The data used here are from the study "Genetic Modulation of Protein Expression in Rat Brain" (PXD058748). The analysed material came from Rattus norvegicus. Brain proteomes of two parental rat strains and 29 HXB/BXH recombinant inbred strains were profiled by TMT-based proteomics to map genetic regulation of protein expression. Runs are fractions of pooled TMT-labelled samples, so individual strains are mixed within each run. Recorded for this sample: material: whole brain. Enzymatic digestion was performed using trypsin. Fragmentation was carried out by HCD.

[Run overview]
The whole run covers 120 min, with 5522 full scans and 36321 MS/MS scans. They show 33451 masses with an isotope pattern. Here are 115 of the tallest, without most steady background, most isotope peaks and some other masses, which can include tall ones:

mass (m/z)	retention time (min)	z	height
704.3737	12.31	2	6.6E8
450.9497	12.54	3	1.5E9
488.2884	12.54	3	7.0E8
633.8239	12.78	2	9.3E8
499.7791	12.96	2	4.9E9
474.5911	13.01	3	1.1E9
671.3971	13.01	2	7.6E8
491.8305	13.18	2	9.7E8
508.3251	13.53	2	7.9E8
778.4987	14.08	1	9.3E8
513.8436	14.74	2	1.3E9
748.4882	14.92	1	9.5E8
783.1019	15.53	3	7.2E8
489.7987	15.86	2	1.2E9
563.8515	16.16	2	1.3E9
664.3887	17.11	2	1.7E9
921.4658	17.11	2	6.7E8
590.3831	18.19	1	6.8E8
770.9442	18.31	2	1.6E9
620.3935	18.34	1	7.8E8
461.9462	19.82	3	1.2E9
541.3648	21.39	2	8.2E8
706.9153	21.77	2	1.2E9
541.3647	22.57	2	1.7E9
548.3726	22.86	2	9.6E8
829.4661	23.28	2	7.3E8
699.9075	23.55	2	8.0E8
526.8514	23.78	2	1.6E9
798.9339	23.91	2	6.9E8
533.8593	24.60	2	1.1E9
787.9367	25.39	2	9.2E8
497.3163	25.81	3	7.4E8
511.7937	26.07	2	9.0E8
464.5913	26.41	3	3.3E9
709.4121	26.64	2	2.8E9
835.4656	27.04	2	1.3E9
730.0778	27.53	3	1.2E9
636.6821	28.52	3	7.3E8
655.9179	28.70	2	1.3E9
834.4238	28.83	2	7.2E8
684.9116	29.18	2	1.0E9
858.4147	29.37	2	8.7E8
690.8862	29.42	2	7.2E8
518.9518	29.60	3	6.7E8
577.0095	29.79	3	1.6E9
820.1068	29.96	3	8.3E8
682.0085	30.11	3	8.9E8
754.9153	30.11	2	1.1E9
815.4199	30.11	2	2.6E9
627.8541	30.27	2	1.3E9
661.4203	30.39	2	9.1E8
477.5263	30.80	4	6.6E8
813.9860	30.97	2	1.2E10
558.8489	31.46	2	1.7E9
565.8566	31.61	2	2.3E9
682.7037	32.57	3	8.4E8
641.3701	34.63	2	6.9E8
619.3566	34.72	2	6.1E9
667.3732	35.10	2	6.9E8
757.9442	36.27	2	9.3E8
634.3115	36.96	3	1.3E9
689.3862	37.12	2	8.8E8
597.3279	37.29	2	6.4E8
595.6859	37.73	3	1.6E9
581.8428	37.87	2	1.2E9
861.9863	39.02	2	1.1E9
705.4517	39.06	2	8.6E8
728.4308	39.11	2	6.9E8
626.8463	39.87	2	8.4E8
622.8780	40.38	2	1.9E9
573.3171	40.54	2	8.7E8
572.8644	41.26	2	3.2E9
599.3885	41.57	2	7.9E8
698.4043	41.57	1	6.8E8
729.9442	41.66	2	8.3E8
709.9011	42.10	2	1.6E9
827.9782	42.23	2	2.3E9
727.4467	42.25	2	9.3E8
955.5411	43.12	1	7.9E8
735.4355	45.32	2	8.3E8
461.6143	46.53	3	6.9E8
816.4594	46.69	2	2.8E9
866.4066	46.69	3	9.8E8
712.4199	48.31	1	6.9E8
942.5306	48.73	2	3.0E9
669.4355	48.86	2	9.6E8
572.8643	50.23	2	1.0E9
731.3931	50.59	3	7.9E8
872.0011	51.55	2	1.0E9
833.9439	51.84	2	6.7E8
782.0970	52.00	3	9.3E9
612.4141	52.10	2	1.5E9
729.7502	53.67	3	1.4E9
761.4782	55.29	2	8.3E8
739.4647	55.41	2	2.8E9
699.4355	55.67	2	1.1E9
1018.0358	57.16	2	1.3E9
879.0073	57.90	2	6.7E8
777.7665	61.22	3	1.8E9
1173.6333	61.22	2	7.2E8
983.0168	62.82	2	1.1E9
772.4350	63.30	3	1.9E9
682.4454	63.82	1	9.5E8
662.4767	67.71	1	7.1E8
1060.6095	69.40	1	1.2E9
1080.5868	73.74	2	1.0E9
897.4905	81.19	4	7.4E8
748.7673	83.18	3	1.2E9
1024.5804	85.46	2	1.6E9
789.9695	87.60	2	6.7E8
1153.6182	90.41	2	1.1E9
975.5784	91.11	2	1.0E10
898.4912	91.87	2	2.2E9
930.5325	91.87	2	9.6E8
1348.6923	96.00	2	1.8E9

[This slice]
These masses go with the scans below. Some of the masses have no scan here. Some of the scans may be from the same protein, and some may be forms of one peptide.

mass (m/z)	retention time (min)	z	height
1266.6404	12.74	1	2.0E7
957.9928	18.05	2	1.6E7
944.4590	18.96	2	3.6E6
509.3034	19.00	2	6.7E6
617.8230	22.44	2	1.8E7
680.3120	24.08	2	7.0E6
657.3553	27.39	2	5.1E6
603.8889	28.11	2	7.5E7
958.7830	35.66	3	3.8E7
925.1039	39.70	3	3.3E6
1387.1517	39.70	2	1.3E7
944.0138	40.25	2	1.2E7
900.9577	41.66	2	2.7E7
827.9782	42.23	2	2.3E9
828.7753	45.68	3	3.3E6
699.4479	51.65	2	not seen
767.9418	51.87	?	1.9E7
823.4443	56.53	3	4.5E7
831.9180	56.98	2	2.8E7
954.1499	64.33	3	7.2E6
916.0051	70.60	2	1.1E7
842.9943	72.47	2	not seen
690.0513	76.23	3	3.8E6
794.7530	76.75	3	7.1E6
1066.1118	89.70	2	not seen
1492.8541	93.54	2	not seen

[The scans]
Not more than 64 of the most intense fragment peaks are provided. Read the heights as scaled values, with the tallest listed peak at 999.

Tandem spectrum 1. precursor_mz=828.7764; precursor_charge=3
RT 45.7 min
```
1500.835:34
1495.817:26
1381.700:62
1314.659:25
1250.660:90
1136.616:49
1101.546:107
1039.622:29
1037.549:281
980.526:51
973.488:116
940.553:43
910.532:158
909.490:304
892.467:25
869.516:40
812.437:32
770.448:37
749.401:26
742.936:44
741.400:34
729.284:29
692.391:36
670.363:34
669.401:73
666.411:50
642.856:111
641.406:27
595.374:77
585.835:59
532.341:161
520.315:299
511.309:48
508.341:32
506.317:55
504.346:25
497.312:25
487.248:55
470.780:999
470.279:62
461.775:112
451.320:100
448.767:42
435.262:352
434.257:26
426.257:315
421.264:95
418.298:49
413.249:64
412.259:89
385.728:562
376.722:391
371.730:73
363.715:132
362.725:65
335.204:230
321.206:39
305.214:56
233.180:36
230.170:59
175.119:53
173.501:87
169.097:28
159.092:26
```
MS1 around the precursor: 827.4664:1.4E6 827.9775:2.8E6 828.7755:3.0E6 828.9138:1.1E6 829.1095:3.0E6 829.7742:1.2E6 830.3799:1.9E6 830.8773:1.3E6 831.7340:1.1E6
Marked peaks:
* 169.097 = internal-AP
* 175.119 = y1
* 305.214 = intact tag
* 335.204 = b4++
* 376.722 = b5-H2O++
* 385.728 = b5++
* 426.257 = b6-H2O++
* 435.262 = b6++
* 461.775 = b7-H2O++
* 470.780 = b7++
* 487.248 = y10++
* 504.346 = a3
* 511.309 = b8-H2O++
* 520.315 = b8++
* 532.341 = b3
* 585.835 = b9++
* 641.406 = a4
* 642.856 = b10++
* 669.401 = b4
* 670.363 = y7-CH4SO
* 692.391 = b11++
* 741.400 = y8-CH4SO
* 770.448 = b5
* 812.437 = y9-CH4SO
* 869.516 = b6
* 909.490 = y10-CH4SO
* 940.553 = b7
* 973.488 = y10
* 980.526 = y11-CH4SO
* 1037.549 = y12-CH4SO
* 1039.622 = b8
* 1101.546 = y12
* 1136.616 = y13-CH4SO
* 1250.660 = y14-CH4SO
* 1314.659 = y14
* 1381.700 = y15-CH4SO
Match: [TMTpro]-GGLHTVAVMNVGAPAAGM[Oxidation]NAAVR (0.99)
Source protein: ATP-dependent 6-phosphofructokinase, muscle type (Pfkm, P47858)

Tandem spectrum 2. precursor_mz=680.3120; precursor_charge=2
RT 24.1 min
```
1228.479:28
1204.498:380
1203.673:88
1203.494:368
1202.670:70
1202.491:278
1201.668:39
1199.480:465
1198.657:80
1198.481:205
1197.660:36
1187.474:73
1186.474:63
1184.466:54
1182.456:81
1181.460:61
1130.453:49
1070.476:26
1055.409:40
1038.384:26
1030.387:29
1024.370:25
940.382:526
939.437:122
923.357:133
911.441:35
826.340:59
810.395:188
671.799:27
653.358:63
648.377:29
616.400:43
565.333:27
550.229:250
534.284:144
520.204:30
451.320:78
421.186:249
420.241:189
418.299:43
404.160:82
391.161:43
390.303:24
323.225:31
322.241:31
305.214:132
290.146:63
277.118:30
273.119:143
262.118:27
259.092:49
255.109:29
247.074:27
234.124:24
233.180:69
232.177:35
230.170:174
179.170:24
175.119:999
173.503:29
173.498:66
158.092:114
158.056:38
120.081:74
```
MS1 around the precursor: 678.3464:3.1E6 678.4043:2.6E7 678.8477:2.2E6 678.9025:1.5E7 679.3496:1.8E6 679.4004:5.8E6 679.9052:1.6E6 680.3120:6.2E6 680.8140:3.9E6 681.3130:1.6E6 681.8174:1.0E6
Marked peaks:
* 120.081 = imm. F
* 158.092 = y1-NH3
* 175.119 = y1
* 234.124 = internal-NF-CO
* 247.074 = internal-MD
* 259.092 = internal-EE
* 262.118 = internal-NF
* 273.119 = y2-NH3
* 277.118 = internal-FE
* 290.146 = y2
* 305.214 = intact tag
* 391.161 = internal-NFE
* 404.160 = y3-NH3
* 420.241 = b1
* 421.186 = y3
* 520.204 = internal-NFEE
* 534.284 = b2
* 550.229 = y4
* 653.358 = a3
* 671.799 = prec-NH3++
* 810.395 = b4
* 826.340 = y6
* 911.441 = a5
* 923.357 = y7-NH3
* 939.437 = b5
* 940.382 = y7
* 1070.476 = b6
Match: [TMTpro]-DNFEEMDR (0.99)
Source protein: Tubulin gamma chain (Tubg2, A0A8I6A8A1)

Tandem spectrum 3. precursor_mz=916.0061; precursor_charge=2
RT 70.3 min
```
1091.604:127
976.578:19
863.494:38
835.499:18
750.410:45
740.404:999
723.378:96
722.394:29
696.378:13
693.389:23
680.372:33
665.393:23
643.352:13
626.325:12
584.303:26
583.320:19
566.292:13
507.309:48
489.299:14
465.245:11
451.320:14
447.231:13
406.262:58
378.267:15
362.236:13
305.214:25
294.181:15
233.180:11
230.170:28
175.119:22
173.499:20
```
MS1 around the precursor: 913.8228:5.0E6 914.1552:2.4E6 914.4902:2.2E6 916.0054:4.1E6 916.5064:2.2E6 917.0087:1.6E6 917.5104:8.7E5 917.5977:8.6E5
Marked peaks:
* 175.119 = y1
* 294.181 = internal-PPV
* 305.214 = intact tag
* 378.267 = a1
* 406.262 = b1
* 447.231 = y4
* 465.245 = internal-PPVGN
* 489.299 = b2-H2O
* 507.309 = b2
* 566.292 = internal-PPVGNT
* 626.325 = y6-NH3
* 643.352 = y6
* 665.393 = a3
* 693.389 = b3
* 722.394 = y7-H2O
* 723.378 = y7-NH3
* 740.404 = y7
* 750.410 = b4
* 835.499 = a5
* 863.494 = b5
* 976.578 = b6
* 1091.604 = b7
Match: [TMTpro]-TTWGILDPPVGNTR (0.99)
Source protein: Protein phosphatase 6, regulatory subunit 3 (Ppp6r3, A0ABK0LZ23)

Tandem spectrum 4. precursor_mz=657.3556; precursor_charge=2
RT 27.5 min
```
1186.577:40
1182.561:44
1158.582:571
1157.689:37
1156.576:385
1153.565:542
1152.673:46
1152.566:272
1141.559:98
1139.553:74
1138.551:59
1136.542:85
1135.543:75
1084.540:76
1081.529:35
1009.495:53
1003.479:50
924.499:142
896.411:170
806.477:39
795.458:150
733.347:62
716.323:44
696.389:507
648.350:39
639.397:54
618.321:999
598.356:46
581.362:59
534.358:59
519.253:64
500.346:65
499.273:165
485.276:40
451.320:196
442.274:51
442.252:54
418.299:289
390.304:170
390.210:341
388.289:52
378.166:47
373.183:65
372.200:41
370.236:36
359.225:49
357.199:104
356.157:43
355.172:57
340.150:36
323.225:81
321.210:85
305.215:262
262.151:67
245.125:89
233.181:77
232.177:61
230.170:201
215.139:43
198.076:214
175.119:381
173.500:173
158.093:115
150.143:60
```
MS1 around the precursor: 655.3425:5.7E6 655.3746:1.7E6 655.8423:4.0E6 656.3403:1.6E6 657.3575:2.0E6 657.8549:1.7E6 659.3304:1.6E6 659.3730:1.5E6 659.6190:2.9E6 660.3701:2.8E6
Marked peaks:
* 158.093 = y1-NH3
* 175.119 = y1
* 245.125 = y2-NH3
* 262.151 = y2
* 305.215 = intact tag
* 372.200 = y3-H2O
* 373.183 = y3-NH3
* 378.166 = internal-YDV
* 390.210 = y3
* 390.304 = a1
* 418.299 = b1
* 519.253 = y4
* 581.362 = b2
* 618.321 = y5
* 648.350 = prec-H2O++
* 696.389 = b3
* 716.323 = y6-NH3
* 733.347 = y6
* 795.458 = b4
* 896.411 = y7
* 924.499 = b5
Match: [TMTpro]-IYDVEQSR (0.99)
Source protein: IQ motif containing GTPase activating protein 2 (Iqgap2, A0A8I6AM38)

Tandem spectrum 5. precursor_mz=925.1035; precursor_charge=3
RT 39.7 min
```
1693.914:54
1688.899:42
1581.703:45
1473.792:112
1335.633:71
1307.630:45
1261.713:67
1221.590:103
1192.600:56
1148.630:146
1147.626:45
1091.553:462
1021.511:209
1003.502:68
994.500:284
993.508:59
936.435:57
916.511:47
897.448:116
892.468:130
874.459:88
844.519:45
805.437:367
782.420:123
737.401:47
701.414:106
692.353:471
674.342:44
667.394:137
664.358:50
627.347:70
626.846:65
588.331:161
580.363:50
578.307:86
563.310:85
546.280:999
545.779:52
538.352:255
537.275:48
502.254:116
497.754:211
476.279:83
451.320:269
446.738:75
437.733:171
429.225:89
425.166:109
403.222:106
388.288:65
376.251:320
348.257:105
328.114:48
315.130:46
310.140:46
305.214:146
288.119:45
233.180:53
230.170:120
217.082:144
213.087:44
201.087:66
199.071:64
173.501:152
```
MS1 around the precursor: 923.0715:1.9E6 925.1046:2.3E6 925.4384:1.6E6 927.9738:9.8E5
Marked peaks:
* 199.071 = internal-SE-H2O
* 201.087 = internal-EA
* 213.087 = internal-PD
* 217.082 = internal-SE
* 288.119 = internal-SEA
* 305.214 = intact tag
* 310.140 = internal-PPD
* 315.130 = internal-AEN
* 328.114 = internal-PDD
* 425.166 = internal-PPDD
* 451.320 = y1
* 476.279 = b2
* 497.754 = y6++
* 537.275 = y7-H2O++
* 538.352 = y2
* 546.280 = y7++
* 563.310 = b3
* 664.358 = a4
* 667.394 = y3
* 674.342 = b4-H2O
* 692.353 = b4
* 782.420 = y4
* 805.437 = b5
* 874.459 = b6-H2O
* 892.468 = b6
* 897.448 = y5
* 994.500 = y6
* 1003.502 = b7-H2O
* 1021.511 = b7
* 1091.553 = y7
* 1192.600 = y8
* 1221.590 = b9
* 1307.630 = y9
* 1335.633 = b10
* 1581.703 = b12
Match: [TMTpro]-GNSELSEAENMDTPPDDESK[TMTpro] (0.99)
Source protein: Interleukin enhancer-binding factor 3 (Ilf3, Q9JIL3)

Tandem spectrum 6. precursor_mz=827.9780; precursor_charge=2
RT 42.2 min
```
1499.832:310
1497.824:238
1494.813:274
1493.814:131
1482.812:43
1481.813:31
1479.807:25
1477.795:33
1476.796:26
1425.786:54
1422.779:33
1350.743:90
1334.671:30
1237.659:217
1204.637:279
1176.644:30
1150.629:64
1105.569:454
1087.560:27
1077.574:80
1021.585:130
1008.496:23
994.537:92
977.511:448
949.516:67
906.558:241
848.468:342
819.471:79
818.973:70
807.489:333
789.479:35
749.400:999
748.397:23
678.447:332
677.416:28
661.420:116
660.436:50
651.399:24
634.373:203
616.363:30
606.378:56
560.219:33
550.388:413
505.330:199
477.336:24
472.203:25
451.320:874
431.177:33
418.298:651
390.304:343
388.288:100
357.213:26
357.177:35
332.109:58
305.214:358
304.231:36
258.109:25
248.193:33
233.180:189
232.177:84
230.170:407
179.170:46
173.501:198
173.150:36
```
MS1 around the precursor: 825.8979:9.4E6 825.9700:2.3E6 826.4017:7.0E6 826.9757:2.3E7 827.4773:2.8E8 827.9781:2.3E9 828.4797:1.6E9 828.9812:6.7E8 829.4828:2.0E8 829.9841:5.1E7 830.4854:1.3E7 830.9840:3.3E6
Marked peaks:
* 258.109 = internal-EQ
* 305.214 = intact tag
* 332.109 = internal-SED
* 357.177 = internal-VEQ
* 390.304 = a1
* 418.298 = b1
* 431.177 = internal-SEDV
* 451.320 = y1
* 472.203 = internal-DVEQ
* 477.336 = a2
* 505.330 = b2
* 550.388 = y2
* 606.378 = a3
* 616.363 = b3-H2O
* 634.373 = b3
* 660.436 = y3-H2O
* 661.420 = y3-NH3
* 678.447 = y3
* 749.400 = b4
* 789.479 = y4-H2O
* 807.489 = y4
* 818.973 = prec-H2O++
* 819.471 = prec-NH3++
* 848.468 = b5
* 906.558 = y5
* 949.516 = a6
* 977.511 = b6
* 1021.585 = y6
* 1077.574 = a7
* 1087.560 = b7-H2O
* 1105.569 = b7
* 1150.629 = y7
* 1176.644 = a8
* 1204.637 = b8
* 1237.659 = y8
Match: [TMTpro]-LSEDVEQVK[TMTpro] (0.99)
Source protein: Syntaxin-1B (Stx1b, P61265)

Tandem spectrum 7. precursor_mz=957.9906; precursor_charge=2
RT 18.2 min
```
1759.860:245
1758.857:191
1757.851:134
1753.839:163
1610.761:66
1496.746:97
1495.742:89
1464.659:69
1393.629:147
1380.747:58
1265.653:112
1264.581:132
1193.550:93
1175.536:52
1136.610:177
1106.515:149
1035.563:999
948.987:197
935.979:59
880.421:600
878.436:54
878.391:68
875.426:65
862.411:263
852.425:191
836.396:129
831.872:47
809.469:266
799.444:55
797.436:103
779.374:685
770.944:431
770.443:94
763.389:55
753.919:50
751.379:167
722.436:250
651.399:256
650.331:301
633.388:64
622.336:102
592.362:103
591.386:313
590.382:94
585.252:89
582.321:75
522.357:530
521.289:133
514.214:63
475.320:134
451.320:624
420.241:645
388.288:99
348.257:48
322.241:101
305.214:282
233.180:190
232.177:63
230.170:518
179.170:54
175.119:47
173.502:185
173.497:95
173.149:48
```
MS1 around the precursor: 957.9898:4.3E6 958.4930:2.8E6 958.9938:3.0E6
Marked peaks:
* 305.214 = intact tag
* 420.241 = b1
* 451.320 = y1
* 514.214 = internal-PESAE
* 521.289 = b2
* 522.357 = y2
* 585.252 = internal-PESAEA
* 622.336 = a3
* 633.388 = y3-H2O
* 650.331 = b3
* 651.399 = y3
* 722.436 = y4
* 751.379 = a4
* 779.374 = b4
* 809.469 = y5
* 852.425 = a5
* 862.411 = b5-H2O
* 880.421 = b5
* 948.987 = prec-H2O++
* 1035.563 = y7
* 1106.515 = b7
* 1136.610 = y8
* 1175.536 = b8-H2O
* 1193.550 = b8
* 1264.581 = b9
* 1265.653 = y9
* 1393.629 = b10
* 1464.659 = b11
* 1495.742 = y11
* 1496.746 = y11 isotope
Match: [TMTpro]-DTEETPESAEAK[TMTpro] (0.99)
Source protein: Protein phosphatase 6, regulatory subunit 3 (Ppp6r3, A0ABK0LZ23)

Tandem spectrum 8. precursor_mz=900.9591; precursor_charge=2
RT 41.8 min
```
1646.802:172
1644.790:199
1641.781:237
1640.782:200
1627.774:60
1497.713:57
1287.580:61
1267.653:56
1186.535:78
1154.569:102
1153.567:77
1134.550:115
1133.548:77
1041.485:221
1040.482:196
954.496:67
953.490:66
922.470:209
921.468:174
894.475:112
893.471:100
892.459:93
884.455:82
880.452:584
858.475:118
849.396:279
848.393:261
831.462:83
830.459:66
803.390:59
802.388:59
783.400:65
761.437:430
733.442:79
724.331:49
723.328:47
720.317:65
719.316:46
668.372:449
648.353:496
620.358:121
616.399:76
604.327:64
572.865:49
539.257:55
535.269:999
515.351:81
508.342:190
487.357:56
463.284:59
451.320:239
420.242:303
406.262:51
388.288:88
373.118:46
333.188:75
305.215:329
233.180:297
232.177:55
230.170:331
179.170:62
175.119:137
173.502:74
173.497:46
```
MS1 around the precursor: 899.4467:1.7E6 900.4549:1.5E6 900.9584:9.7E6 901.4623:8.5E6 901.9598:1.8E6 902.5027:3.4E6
Marked peaks:
* 305.215 = intact tag
* 373.118 = internal-C[Carbamidomethyl]PD
* 420.242 = b1
* 451.320 = y1
* 508.342 = y2
* 535.269 = b2
* 620.358 = a3
* 648.353 = b3
* 668.372 = y3
* 733.442 = a4
* 761.437 = b4
* 783.400 = y4
* 880.452 = y5
* 893.471 = a5
* 894.475 = a5 isotope
* 921.468 = b5
* 1040.482 = y6
* 1041.485 = y6 isotope
* 1133.548 = b7
* 1153.567 = y7
* 1154.569 = y7 isotope
Match: [TMTpro]-DDILC[Carbamidomethyl]PDC[Carbamidomethyl]GK[TMTpro] (0.99)
Source protein: Four and a half LIM domains protein 2 (Fhl2, O35115)

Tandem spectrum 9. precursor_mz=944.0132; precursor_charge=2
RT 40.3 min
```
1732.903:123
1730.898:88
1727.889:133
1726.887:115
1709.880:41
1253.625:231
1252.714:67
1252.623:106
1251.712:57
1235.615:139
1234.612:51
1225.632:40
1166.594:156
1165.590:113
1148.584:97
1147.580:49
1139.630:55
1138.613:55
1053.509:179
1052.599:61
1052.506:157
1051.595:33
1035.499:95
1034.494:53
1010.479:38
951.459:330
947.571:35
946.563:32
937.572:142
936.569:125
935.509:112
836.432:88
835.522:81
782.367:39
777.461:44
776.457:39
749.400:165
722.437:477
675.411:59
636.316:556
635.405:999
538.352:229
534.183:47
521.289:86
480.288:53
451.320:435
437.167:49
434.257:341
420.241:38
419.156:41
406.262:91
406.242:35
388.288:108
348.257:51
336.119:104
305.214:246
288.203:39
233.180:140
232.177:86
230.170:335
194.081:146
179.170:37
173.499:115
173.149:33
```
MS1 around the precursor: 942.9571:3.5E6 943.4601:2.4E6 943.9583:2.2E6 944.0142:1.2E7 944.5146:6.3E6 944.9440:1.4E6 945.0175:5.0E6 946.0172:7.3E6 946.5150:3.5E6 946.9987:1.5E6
Marked peaks:
* 305.214 = intact tag
* 406.262 = a1
* 434.257 = b1
* 451.320 = y1
* 521.289 = b2
* 538.352 = y2
* 635.405 = y3
* 636.316 = b3
* 722.437 = y4
* 749.400 = b4
* 835.522 = y5
* 836.432 = b5
* 935.509 = prec-NH3++
* 936.569 = y6
* 937.572 = y6 isotope
* 951.459 = b6
* 1034.494 = b7-H2O
* 1051.595 = y7
* 1052.506 = b7
* 1053.509 = b7 isotope
* 1147.580 = b8-H2O
* 1165.590 = b8
* 1166.594 = b8 isotope
* 1234.612 = b9-H2O
* 1251.712 = y9
* 1252.623 = b9
* 1252.714 = y9 isotope
Match: [TMTpro]-ESDLSDTLSPSK[TMTpro] (0.99)
Source protein: Sarcolemmal membrane-associated protein (Slmap, P0C219)

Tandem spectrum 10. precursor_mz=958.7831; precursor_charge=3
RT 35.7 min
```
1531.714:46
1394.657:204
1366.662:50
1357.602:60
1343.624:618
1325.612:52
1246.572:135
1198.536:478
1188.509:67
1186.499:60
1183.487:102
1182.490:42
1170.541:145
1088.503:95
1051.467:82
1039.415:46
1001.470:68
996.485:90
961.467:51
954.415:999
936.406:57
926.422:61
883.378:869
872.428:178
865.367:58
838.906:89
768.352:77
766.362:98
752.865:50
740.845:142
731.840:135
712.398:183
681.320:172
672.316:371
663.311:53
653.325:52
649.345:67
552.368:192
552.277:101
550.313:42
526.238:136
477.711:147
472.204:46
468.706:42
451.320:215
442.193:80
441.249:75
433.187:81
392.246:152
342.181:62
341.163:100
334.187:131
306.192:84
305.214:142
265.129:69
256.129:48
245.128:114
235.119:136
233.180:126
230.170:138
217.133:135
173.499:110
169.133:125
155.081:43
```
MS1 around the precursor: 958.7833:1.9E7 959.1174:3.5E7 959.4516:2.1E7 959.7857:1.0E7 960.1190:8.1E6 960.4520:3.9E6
Marked peaks:
* 155.081 = internal-PG
* 217.133 = internal-PF-CO
* 235.119 = internal-HP
* 245.128 = internal-PF
* 256.129 = internal-PGT
* 305.214 = intact tag
* 334.187 = internal-PVH
* 342.181 = internal-PFP
* 392.246 = b1
* 441.249 = internal-PFPV
* 451.320 = y1
* 472.204 = internal-PGTSE
* 552.277 = b2
* 552.368 = y2
* 653.325 = a3
* 663.311 = b3-H2O
* 672.316 = y9++
* 681.320 = b3
* 712.398 = y3
* 731.840 = y10-H2O++
* 740.845 = y10++
* 766.362 = b11++
* 768.352 = b4
* 838.906 = y12++
* 865.367 = b5-H2O
* 872.428 = y4
* 883.378 = b5
* 926.422 = a6
* 936.406 = b6-H2O
* 954.415 = b6
* 996.485 = y15++
* 1001.470 = y5
* 1051.467 = b7
* 1088.503 = y6
* 1170.541 = a8
* 1198.536 = b8
* 1246.572 = y8
* 1325.612 = y9-H2O
* 1343.624 = y9
* 1366.662 = a10
* 1394.657 = b10
* 1531.714 = b11
Match: [TMTpro]-SC[Carbamidomethyl]ESDAPFPVHPGTSEC[Carbamidomethyl]C[Carbamidomethyl]TK[TMTpro] (0.99)
Source protein: Vitamin D-binding protein (Gc, P04276)

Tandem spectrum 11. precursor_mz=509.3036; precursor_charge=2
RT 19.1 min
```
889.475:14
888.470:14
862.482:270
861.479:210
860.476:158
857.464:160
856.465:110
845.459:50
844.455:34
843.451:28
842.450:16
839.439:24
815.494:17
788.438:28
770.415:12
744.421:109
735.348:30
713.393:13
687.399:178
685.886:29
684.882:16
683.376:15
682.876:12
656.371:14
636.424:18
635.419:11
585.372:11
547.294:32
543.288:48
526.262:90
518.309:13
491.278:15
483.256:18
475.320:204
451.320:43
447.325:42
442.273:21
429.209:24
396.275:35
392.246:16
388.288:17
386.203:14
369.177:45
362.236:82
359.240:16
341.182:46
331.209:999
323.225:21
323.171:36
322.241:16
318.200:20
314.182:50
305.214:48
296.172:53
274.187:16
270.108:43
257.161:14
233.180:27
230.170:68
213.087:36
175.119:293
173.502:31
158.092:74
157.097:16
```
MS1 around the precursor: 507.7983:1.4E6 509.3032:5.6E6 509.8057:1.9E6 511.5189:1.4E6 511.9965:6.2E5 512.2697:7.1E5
Marked peaks:
* 157.097 = internal-GV
* 158.092 = y1-NH3
* 175.119 = y1
* 213.087 = internal-PD
* 257.161 = y2-NH3
* 270.108 = internal-PDG
* 274.187 = y2
* 305.214 = intact tag
* 314.182 = y3-NH3
* 331.209 = y3
* 362.236 = b1
* 369.177 = internal-PDGV
* 429.209 = y4-NH3
* 447.325 = a2
* 475.320 = b2
* 526.262 = y5-NH3
* 543.288 = y5
* 656.371 = y6
* 687.399 = b4
* 744.421 = b5
Match: [TMTpro]-GLPDGVR (0.95)
Source protein: Protein phosphatase 6, regulatory subunit 3 (Ppp6r3, A0ABK0LZ23)

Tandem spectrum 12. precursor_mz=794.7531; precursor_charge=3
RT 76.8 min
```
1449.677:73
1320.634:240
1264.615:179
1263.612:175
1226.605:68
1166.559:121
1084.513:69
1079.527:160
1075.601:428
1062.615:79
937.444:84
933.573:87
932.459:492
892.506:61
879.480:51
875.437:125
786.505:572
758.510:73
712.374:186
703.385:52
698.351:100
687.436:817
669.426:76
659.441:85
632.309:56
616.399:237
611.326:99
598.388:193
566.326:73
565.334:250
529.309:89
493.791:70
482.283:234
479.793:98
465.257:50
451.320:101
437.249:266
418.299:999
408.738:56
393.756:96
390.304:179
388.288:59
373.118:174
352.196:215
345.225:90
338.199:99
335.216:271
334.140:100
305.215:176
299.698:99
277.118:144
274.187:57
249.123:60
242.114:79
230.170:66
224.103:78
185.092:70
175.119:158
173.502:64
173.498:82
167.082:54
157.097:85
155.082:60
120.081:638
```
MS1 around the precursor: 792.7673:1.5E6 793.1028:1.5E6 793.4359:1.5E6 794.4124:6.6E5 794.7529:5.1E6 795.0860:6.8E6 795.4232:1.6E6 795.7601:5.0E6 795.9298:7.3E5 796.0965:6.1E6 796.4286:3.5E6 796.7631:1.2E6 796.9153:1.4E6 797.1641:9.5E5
Marked peaks:
* 120.081 = imm. F
* 155.082 = internal-GP
* 157.097 = internal-PS-CO
* 167.082 = internal-PS-H2O
* 175.119 = y1
* 185.092 = internal-PS
* 224.103 = internal-GPS-H2O
* 242.114 = internal-GPS
* 249.123 = internal-FE-CO
* 274.187 = y2
* 277.118 = internal-FE
* 305.215 = intact tag
* 334.140 = internal-FEG
* 345.225 = y3
* 390.304 = a1
* 418.299 = b1
* 465.257 = y4-NH3
* 482.283 = y4
* 598.388 = b3-H2O
* 611.326 = y5
* 616.399 = b3
* 632.309 = y11++
* 659.441 = a4
* 669.426 = b4-H2O
* 687.436 = b4
* 712.374 = y6
* 758.510 = a5
* 786.505 = b5
* 875.437 = y7
* 932.459 = y8
* 933.573 = b6
* 1062.615 = b7
* 1079.527 = y9
* 1166.559 = y10
* 1263.612 = y11
* 1264.615 = y11 isotope
* 1320.634 = y12
* 1449.677 = y13
Match: [TMTpro]-LPTAVFEGPSFGYTEHAVR (0.99)
Source protein: Dystrobrevin beta (Dtnb, P84060)

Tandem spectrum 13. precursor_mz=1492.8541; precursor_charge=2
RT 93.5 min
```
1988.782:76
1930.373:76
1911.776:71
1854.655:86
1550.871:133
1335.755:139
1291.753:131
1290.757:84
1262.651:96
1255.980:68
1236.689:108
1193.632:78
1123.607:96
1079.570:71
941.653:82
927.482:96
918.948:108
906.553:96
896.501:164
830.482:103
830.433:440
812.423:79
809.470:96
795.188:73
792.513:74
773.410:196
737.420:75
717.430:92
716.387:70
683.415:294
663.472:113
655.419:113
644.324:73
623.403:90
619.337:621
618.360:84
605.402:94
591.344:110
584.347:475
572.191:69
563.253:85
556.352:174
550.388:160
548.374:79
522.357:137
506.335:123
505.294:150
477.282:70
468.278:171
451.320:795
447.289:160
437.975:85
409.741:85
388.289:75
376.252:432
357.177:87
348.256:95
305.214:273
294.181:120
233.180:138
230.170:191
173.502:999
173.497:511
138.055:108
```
Marked peaks:
* 294.181 = internal-PPV
* 305.214 = intact tag
* 348.256 = a1
* 376.252 = b1
* 451.320 = y1
* 505.294 = b2
* 506.335 = internal-PPVLV
* 522.357 = y2
* 584.347 = internal-PYPIL
* 591.344 = a3
* 605.402 = internal-PPVLVV
* 619.337 = b3
* 623.403 = y3
* 716.387 = b4
* 773.410 = b5
* 809.470 = y5
* 812.423 = b6-H2O
* 830.433 = b6
* 896.501 = y6
* 927.482 = b7
* 1123.607 = b9
* 1236.689 = b10
* 1290.757 = y10
* 1291.753 = y10 isotope
* 1335.755 = b11
* 1550.871 = y12
Match: [TMTpro]-AENPGGPPVLVVPYPILASGETAK[TMTpro] (0.99)
Source protein: Zinc finger protein 362 (Zfp362, D4A633)

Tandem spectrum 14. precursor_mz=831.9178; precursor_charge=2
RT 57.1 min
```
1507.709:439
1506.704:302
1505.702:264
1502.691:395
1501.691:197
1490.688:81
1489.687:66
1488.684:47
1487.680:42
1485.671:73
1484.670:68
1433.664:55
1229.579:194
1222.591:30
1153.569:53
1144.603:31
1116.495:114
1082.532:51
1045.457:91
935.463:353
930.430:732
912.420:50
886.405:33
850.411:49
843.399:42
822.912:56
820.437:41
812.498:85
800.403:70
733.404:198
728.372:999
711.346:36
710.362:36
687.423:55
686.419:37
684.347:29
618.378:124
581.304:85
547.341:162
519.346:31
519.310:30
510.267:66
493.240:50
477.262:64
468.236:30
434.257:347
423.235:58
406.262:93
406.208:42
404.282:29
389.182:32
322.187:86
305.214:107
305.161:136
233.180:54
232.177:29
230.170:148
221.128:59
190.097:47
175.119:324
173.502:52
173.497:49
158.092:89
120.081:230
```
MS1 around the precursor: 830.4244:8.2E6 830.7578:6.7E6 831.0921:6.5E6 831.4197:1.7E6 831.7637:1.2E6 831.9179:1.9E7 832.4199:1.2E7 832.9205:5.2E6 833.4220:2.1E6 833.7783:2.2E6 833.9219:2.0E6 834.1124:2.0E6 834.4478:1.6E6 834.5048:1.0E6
Marked peaks:
* 120.081 = imm. F
* 158.092 = y1-NH3
* 175.119 = y1
* 305.161 = y2-NH3
* 305.214 = intact tag
* 322.187 = y2
* 406.208 = y3-NH3
* 406.262 = a1
* 423.235 = y3
* 434.257 = b1
* 493.240 = y4-NH3
* 510.267 = y4
* 519.346 = a2
* 547.341 = b2
* 581.304 = y5
* 618.378 = b3
* 710.362 = y6-H2O
* 711.346 = y6-NH3
* 728.372 = y6
* 733.404 = b4
* 820.437 = b5
* 822.912 = prec-H2O++
* 843.399 = y7
* 912.420 = y8-H2O
* 930.430 = y8
* 935.463 = b6
* 1045.457 = y9
* 1082.532 = b7
* 1116.495 = y10
* 1153.569 = b8
* 1222.591 = b9-H2O
* 1229.579 = y11
Match: [TMTpro]-ELADSDFASTFR (0.99)
Source protein: COP9 signalosome subunit 7A (Cops7a, G3V8Z9)

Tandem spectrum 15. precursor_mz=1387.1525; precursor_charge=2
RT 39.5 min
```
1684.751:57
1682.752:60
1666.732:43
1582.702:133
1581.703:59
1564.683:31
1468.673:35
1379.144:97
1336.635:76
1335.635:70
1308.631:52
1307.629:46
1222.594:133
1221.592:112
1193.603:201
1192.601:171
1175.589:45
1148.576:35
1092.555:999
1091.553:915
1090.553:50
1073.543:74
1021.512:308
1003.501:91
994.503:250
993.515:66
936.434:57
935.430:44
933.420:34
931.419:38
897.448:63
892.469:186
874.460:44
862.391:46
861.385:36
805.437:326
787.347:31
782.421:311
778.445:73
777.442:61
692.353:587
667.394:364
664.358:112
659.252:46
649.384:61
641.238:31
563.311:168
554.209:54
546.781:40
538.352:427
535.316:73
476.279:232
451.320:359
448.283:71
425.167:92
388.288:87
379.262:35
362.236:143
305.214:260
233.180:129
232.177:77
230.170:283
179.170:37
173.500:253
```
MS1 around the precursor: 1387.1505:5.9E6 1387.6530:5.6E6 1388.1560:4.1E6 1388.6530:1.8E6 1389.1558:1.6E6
The same neutral mass as scan 5, at another charge and at about the same time. Recurring here: that scan's y2, y3, y4, y5, y6, y7, y8 and y9.
Marked peaks:
* 305.214 = intact tag
* 362.236 = b1
* 425.167 = internal-PPDD
* 448.283 = a2
* 451.320 = y1
* 476.279 = b2
* 535.316 = a3
* 538.352 = y2
* 554.209 = internal-PPDDE
* 563.311 = b3
* 641.238 = internal-PPDDES
* 649.384 = y3-H2O
* 664.358 = a4
* 667.394 = y3
* 692.353 = b4
* 777.442 = a5
* 782.421 = y4
* 805.437 = b5
* 874.460 = b6-H2O
* 892.469 = b6
* 897.448 = y5
* 993.515 = a7
* 994.503 = y6
* 1003.501 = b7-H2O
* 1021.512 = b7
* 1073.543 = y7-H2O
* 1091.553 = y7
* 1092.555 = b8
* 1192.601 = y8
* 1193.603 = a9
* 1221.592 = b9
* 1222.594 = b9 isotope
* 1307.629 = y9
* 1308.631 = y9 isotope
* 1335.635 = b10
* 1336.635 = b10 isotope
* 1564.683 = b12-NH3
* 1581.703 = b12
* 1682.752 = b13
Match: [TMTpro]-GNSELSEAENMDTPPDDESK[TMTpro] (0.99)
Source protein: Interleukin enhancer-binding factor 3 (Ilf3, Q9JIL3)

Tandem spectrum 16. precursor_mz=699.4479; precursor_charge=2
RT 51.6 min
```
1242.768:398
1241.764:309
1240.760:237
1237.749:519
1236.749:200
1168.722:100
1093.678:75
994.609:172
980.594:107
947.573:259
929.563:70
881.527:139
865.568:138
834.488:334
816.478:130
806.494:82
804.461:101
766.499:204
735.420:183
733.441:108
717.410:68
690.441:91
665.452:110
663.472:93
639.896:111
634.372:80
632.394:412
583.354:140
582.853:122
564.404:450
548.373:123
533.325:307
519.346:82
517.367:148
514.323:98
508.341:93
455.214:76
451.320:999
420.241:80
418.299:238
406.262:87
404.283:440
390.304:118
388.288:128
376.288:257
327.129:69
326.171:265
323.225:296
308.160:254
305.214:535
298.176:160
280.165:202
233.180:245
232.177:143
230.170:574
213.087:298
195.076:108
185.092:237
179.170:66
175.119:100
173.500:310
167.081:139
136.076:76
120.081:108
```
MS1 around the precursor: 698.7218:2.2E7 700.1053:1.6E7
Marked peaks:
* 305.214 = intact tag
* 376.288 = a1
* 404.283 = b1
* 451.320 = y1
* 517.367 = b2
* 564.404 = y2
* 632.394 = b3
* 665.452 = y3
* 690.441 = prec-H2O++
* 733.441 = b4
* 766.499 = y4
* 806.494 = a5
* 816.478 = b5-H2O
* 834.488 = b5
* 881.527 = y5
* 929.563 = b6-H2O
* 947.573 = b6
* 994.609 = y6
Match: [TMTpro]-VLDTTLK[TMTpro] (0.99)
Source protein: Vitamin D-binding protein (Gc, P04276)

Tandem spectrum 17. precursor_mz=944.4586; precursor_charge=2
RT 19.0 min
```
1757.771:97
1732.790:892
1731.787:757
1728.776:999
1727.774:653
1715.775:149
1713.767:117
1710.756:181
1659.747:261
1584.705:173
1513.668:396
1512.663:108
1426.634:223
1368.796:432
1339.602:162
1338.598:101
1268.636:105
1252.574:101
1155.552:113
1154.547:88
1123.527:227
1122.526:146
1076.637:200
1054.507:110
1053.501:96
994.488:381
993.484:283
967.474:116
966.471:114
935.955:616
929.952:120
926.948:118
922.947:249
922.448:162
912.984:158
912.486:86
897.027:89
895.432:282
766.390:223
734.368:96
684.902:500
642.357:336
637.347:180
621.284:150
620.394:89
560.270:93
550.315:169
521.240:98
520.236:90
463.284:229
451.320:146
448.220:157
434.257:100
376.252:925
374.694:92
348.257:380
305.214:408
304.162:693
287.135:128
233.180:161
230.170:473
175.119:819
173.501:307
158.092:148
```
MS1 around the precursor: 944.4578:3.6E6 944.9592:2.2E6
Marked peaks:
* 158.092 = y1-NH3
* 175.119 = y1
* 287.135 = y2-NH3
* 304.162 = y2
* 305.214 = intact tag
* 348.257 = a1
* 376.252 = b1
* 463.284 = b2
* 520.236 = y4
* 550.315 = b3
* 621.284 = y5
* 637.347 = b4
* 734.368 = y6
* 766.390 = b5
* 895.432 = b6
* 922.448 = y8
* 966.471 = b7
* 967.474 = b7 isotope
* 993.484 = y9
* 1053.501 = b8
* 1054.507 = b8 isotope
* 1122.526 = y10
* 1154.547 = b9
* 1155.552 = b9 isotope
* 1338.598 = y12
* 1339.602 = y12 isotope
* 1512.663 = y14
Match: [TMTpro]-ASSSEEASTLTSEER (0.99)
Source protein: Leucine zipper like post translational regulator 1 (Lztr1, A0ABZ3NNP9)

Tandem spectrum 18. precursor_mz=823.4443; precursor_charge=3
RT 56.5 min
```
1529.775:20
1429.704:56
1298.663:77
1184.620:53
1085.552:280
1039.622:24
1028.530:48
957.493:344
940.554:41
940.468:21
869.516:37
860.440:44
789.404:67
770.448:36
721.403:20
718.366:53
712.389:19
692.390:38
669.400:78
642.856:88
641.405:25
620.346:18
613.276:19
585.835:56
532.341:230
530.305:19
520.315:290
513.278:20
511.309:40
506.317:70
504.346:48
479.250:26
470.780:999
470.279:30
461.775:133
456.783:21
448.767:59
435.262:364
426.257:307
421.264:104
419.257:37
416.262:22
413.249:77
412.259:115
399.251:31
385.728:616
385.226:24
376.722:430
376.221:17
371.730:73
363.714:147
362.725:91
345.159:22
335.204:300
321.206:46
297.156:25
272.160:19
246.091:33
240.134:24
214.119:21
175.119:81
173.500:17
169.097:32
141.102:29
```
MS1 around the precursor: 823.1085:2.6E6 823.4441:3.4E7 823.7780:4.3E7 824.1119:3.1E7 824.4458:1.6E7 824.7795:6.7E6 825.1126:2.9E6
Compared with scan 1, this peptide measures about 16.00 Da lighter. Shared peaks include that scan's b7, b7++, b8, b8++, b9++, b10++, b11++ and y1. Moved by the same mass, divided by the ion's charge: that scan's y10 to 957.493, y10++ to 479.250, y12 to 1085.552, y14 to 1298.663.
Marked peaks:
* 141.102 = internal-AP-CO
* 169.097 = internal-AP
* 175.119 = y1
* 214.119 = internal-NV
* 240.134 = internal-APA
* 246.091 = internal-MN
* 272.160 = internal-TVA
* 297.156 = internal-GAPA
* 335.204 = b4++
* 345.159 = internal-VMN
* 376.722 = b5-H2O++
* 385.728 = b5++
* 416.262 = y4
* 419.257 = b2
* 426.257 = b6-H2O++
* 435.262 = b6++
* 461.775 = b7-H2O++
* 470.780 = b7++
* 479.250 = y10++
* 504.346 = a3
* 511.309 = b8-H2O++
* 513.278 = y5-NH3
* 520.315 = b8++
* 530.305 = y5
* 532.341 = b3
* 585.835 = b9++
* 641.405 = a4
* 642.856 = b10++
* 669.400 = b4
* 692.390 = b11++
* 712.389 = b12-NH3++
* 718.366 = y7
* 770.448 = b5
* 789.404 = y8
* 860.440 = y9
* 869.516 = b6
* 940.468 = y10-NH3
* 940.554 = b7
* 957.493 = y10
* 1028.530 = y11
* 1039.622 = b8
* 1085.552 = y12
* 1184.620 = y13
* 1298.663 = y14
* 1429.704 = y15
Match: [TMTpro]-GGLHTVAVMNVGAPAAGMNAAVR (0.99)
Source protein: ATP-dependent 6-phosphofructokinase, muscle type (Pfkm, P47858)

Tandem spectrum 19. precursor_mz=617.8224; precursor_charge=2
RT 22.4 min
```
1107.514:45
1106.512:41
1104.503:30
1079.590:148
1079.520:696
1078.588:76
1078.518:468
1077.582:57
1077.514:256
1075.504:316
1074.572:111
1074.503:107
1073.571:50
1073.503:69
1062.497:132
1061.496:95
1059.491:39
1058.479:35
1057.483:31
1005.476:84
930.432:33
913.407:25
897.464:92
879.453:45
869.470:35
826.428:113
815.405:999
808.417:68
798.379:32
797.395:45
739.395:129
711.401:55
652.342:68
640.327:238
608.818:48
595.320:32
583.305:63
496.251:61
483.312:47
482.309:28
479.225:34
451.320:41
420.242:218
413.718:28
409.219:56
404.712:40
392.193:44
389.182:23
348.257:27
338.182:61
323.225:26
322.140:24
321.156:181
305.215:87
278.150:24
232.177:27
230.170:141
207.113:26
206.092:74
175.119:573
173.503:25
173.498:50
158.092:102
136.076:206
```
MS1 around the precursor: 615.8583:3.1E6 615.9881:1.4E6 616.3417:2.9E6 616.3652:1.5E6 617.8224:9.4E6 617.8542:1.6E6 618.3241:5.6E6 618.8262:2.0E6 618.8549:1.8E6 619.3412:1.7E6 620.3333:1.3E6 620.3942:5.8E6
Marked peaks:
* 136.076 = imm. Y
* 158.092 = y1-NH3
* 175.119 = y1
* 305.215 = intact tag
* 321.156 = y2-NH3
* 322.140 = internal-SAY
* 338.182 = y2
* 392.193 = y3-NH3
* 409.219 = y3
* 420.242 = b1
* 479.225 = y4-NH3
* 496.251 = y4
* 583.305 = b2
* 595.320 = y5
* 608.818 = prec-H2O++
* 640.327 = b3
* 652.342 = y6
* 711.401 = a4
* 739.395 = b4
* 797.395 = y7-H2O
* 798.379 = y7-NH3
* 808.417 = b5-H2O
* 815.405 = y7
* 826.428 = b5
* 869.470 = a6
* 879.453 = b6-H2O
* 897.464 = b6
Match: [TMTpro]-DYGVSAYR (0.99)
Source protein: Solute carrier family 15 member 2 (Slc15a2, Q63424)

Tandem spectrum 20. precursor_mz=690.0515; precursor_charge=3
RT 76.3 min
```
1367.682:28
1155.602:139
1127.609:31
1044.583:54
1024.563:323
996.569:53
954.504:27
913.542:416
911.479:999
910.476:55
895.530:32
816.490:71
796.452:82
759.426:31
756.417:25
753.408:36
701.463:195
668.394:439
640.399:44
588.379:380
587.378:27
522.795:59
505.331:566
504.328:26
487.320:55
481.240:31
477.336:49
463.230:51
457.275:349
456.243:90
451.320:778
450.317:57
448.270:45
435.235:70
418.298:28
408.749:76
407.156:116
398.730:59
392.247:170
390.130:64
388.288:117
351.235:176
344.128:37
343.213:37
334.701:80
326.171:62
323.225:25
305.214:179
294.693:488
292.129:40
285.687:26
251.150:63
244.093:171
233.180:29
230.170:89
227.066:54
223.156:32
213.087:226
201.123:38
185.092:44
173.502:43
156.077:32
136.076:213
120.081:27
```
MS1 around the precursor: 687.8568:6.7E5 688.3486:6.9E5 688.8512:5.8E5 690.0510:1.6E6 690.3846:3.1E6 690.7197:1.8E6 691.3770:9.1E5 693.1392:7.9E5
Marked peaks:
* 136.076 = imm. Y
* 185.092 = internal-PD-CO
* 213.087 = internal-PD
* 223.156 = internal-LH-CO
* 244.093 = internal-QD
* 251.150 = internal-LH
* 292.129 = internal-YQ
* 294.693 = y2++
* 305.214 = intact tag
* 326.171 = internal-PDL
* 344.128 = internal-MPD
* 351.235 = y3++
* 392.247 = b1
* 407.156 = internal-YQD
* 408.749 = y4++
* 448.270 = y5-H2O++
* 451.320 = y1
* 457.275 = y5++
* 463.230 = internal-PDLH
* 477.336 = a2
* 487.320 = b2-H2O
* 505.331 = b2
* 522.795 = y6++
* 588.379 = y2
* 640.399 = a3
* 668.394 = b3
* 701.463 = y3
* 796.452 = b4
* 816.490 = y4
* 895.530 = y5-H2O
* 911.479 = b5
* 913.542 = y5
* 996.569 = a6
* 1024.563 = b6
* 1044.583 = y6
* 1127.609 = a7
* 1155.602 = b7
* 1367.682 = b9
Match: [TMTpro]-SLYQDLMPDLHK[TMTpro] (0.99)
Source protein: GTPase activating Rap/RanGAP domain-like 3 (Garnl3, A0A8I5ZUD1)

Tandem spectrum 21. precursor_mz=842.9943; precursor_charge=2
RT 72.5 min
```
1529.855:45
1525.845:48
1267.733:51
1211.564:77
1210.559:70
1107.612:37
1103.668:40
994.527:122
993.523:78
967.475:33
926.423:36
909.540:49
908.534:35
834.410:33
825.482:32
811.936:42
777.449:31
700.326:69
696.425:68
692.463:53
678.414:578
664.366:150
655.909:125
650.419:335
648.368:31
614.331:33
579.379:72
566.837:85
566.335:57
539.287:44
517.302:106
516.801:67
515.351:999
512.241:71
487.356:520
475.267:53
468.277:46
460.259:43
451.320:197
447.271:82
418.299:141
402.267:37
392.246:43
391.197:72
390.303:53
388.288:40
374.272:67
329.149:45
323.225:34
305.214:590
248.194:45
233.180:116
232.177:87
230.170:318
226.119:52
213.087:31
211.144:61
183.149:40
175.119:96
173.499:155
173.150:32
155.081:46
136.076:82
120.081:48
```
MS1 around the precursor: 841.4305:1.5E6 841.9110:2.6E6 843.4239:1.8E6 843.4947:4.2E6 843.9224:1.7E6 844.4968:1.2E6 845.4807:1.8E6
Marked peaks:
* 305.214 = intact tag
* 390.303 = a1
* 418.299 = b1
* 451.320 = y1
* 579.379 = y2
* 664.366 = b3
* 692.463 = y3
* 777.449 = b4
* 908.534 = y5
* 993.523 = b6
Match: [TMTpro]-LMDITDIQK[TMTpro] (0.90)
Source protein: GRAM domain containing 4 (Gramd4, A0ABK0L2H7)

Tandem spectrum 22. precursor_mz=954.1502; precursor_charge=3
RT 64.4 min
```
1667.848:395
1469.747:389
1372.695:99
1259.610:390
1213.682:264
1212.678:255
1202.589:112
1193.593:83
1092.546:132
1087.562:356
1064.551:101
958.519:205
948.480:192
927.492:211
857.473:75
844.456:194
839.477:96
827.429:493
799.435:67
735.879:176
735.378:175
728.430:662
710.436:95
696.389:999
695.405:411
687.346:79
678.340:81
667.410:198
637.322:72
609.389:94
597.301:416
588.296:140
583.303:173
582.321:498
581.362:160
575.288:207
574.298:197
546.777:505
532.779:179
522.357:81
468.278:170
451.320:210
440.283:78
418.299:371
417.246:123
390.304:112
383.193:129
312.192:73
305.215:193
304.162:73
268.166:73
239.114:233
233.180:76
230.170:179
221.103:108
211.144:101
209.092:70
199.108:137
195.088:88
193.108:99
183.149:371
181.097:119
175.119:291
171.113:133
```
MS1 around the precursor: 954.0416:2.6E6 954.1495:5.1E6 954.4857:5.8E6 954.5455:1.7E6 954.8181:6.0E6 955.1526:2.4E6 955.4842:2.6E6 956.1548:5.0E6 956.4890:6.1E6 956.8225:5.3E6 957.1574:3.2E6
Marked peaks:
* 171.113 = internal-IG
* 175.119 = y1
* 181.097 = internal-TP-H2O
* 183.149 = internal-PI-CO
* 199.108 = internal-TP
* 211.144 = internal-PI
* 221.103 = internal-HT-H2O
* 239.114 = internal-HT
* 268.166 = internal-PIG
* 304.162 = y2
* 305.215 = intact tag
* 312.192 = internal-TPI
* 383.193 = internal-PIGD
* 390.304 = a1
* 417.246 = y3
* 418.299 = b1
* 546.777 = b6++
* 581.362 = b2
* 588.296 = b7-H2O++
* 597.301 = b7++
* 678.340 = y12-NH3++
* 687.346 = b9-H2O++
* 696.389 = b3
* 728.430 = y6
* 735.378 = y13++
* 735.879 = b10-H2O++
* 799.435 = a4
* 827.429 = b4
* 857.473 = y7
* 948.480 = prec-NH3+++
* 958.519 = y8
* 1064.551 = a6
* 1087.562 = y9
* 1092.546 = b6
* 1193.593 = b7
* 1202.589 = y10
* 1259.610 = y11
* 1372.695 = y12
* 1469.747 = y13
* 1667.848 = y15
Match: [TMTpro]-LYDMQHTPTPIGDETEPTIIER (0.99)
Source protein: Meiosis regulator for oocyte development (Mios, D3Z9C0)

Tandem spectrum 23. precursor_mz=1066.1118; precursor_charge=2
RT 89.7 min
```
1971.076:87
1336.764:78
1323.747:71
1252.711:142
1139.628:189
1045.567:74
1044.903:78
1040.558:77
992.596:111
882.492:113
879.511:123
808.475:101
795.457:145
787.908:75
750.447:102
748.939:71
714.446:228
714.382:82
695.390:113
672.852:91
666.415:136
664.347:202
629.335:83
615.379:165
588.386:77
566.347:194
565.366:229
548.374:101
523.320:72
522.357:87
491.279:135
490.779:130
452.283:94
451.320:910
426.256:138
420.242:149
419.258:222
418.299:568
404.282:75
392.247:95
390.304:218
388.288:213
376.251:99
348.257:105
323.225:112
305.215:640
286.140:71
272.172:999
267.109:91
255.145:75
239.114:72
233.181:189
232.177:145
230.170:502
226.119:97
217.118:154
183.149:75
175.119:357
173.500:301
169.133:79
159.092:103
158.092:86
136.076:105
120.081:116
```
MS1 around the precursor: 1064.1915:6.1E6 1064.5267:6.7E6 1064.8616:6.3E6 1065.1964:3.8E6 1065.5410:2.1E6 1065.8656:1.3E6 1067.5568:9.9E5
Marked peaks:
* 120.081 = imm. F
* 305.215 = intact tag
* 390.304 = a1
* 418.299 = b1
* 451.320 = y1
* 565.366 = b2
* 566.347 = y2
* 666.415 = b3
* 695.390 = y3
* 795.457 = b4
* 808.475 = y4
* 879.511 = y5
* 882.492 = b5
* 992.596 = y6
* 1040.558 = b7
* 1139.628 = b8
* 1252.711 = b9
* 1323.747 = b10
* 1336.764 = y10
Match: [TMTpro]-LFTESTGVLALEDK[TMTpro] (0.99)
Source protein: Calcium-dependent secretion activator 1 (Cadps, Q62717)

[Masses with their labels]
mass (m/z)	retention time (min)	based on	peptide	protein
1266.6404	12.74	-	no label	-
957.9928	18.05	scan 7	[TMTpro]-DTEETPESAEAK[TMTpro]	Ppp6r3
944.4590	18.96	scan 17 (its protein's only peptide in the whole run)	[TMTpro]-ASSSEEASTLTSEER	Lztr1 (rests on one peptide)
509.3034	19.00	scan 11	[TMTpro]-GLPDGVR	Ppp6r3
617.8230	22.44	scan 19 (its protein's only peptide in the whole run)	[TMTpro]-DYGVSAYR	Slc15a2 (rests on one peptide)
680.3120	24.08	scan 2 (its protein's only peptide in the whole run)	[TMTpro]-DNFEEMDR	Tubg2 (rests on one peptide)
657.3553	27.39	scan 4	[TMTpro]-IYDVEQSR	Iqgap2
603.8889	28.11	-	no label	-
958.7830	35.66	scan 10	[TMTpro]-SC[Carbamidomethyl]ESDAPFPVHPGTSEC[Carbamidomethyl]C[Carbamidomethyl]TK[TMTpro]	Gc
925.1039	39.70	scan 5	[TMTpro]-GNSELSEAENMDTPPDDESK[TMTpro]	Ilf3
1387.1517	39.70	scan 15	[TMTpro]-GNSELSEAENMDTPPDDESK[TMTpro]	Ilf3
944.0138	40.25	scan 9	[TMTpro]-ESDLSDTLSPSK[TMTpro]	Slmap
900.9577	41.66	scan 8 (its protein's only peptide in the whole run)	[TMTpro]-DDILC[Carbamidomethyl]PDC[Carbamidomethyl]GK[TMTpro]	Fhl2 (rests on one peptide)
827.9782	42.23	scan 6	[TMTpro]-LSEDVEQVK[TMTpro]	Stx1b
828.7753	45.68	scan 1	[TMTpro]-GGLHTVAVMNVGAPAAGM[Oxidation]NAAVR	Pfkm
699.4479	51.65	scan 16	[TMTpro]-VLDTTLK[TMTpro]	Gc
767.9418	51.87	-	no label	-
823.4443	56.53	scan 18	[TMTpro]-GGLHTVAVMNVGAPAAGMNAAVR	Pfkm
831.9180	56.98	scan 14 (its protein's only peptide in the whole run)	[TMTpro]-ELADSDFASTFR	Cops7a (rests on one peptide)
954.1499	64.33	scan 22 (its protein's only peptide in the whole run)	[TMTpro]-LYDMQHTPTPIGDETEPTIIER	Mios (rests on one peptide)
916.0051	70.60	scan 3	[TMTpro]-TTWGILDPPVGNTR	Ppp6r3
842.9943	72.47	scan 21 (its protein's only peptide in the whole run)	[TMTpro]-LMDITDIQK[TMTpro]	Gramd4 (rests on one peptide)
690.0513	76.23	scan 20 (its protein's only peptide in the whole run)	[TMTpro]-SLYQDLMPDLHK[TMTpro]	Garnl3 (rests on one peptide)
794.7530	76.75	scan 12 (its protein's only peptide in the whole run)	[TMTpro]-LPTAVFEGPSFGYTEHAVR	Dtnb (rests on one peptide)
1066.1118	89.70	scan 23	[TMTpro]-LFTESTGVLALEDK[TMTpro]	Cadps
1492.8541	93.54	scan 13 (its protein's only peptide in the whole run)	[TMTpro]-AENPGGPPVLVVPYPILASGETAK[TMTpro]	Zfp362 (rests on one peptide)

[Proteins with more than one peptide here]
- Scans 3, 7 and 11: 3 peptides of Protein phosphatase 6, regulatory subunit 3 (Ppp6r3, A0ABK0LZ23). These scans cover residues 331-344, 487-493 and 838-849 of its 879 residues.
- Scans 10 and 16: 2 peptides of Vitamin D-binding protein (Gc, P04276). These scans cover residues 95-114 and 364-370 of its 476 residues.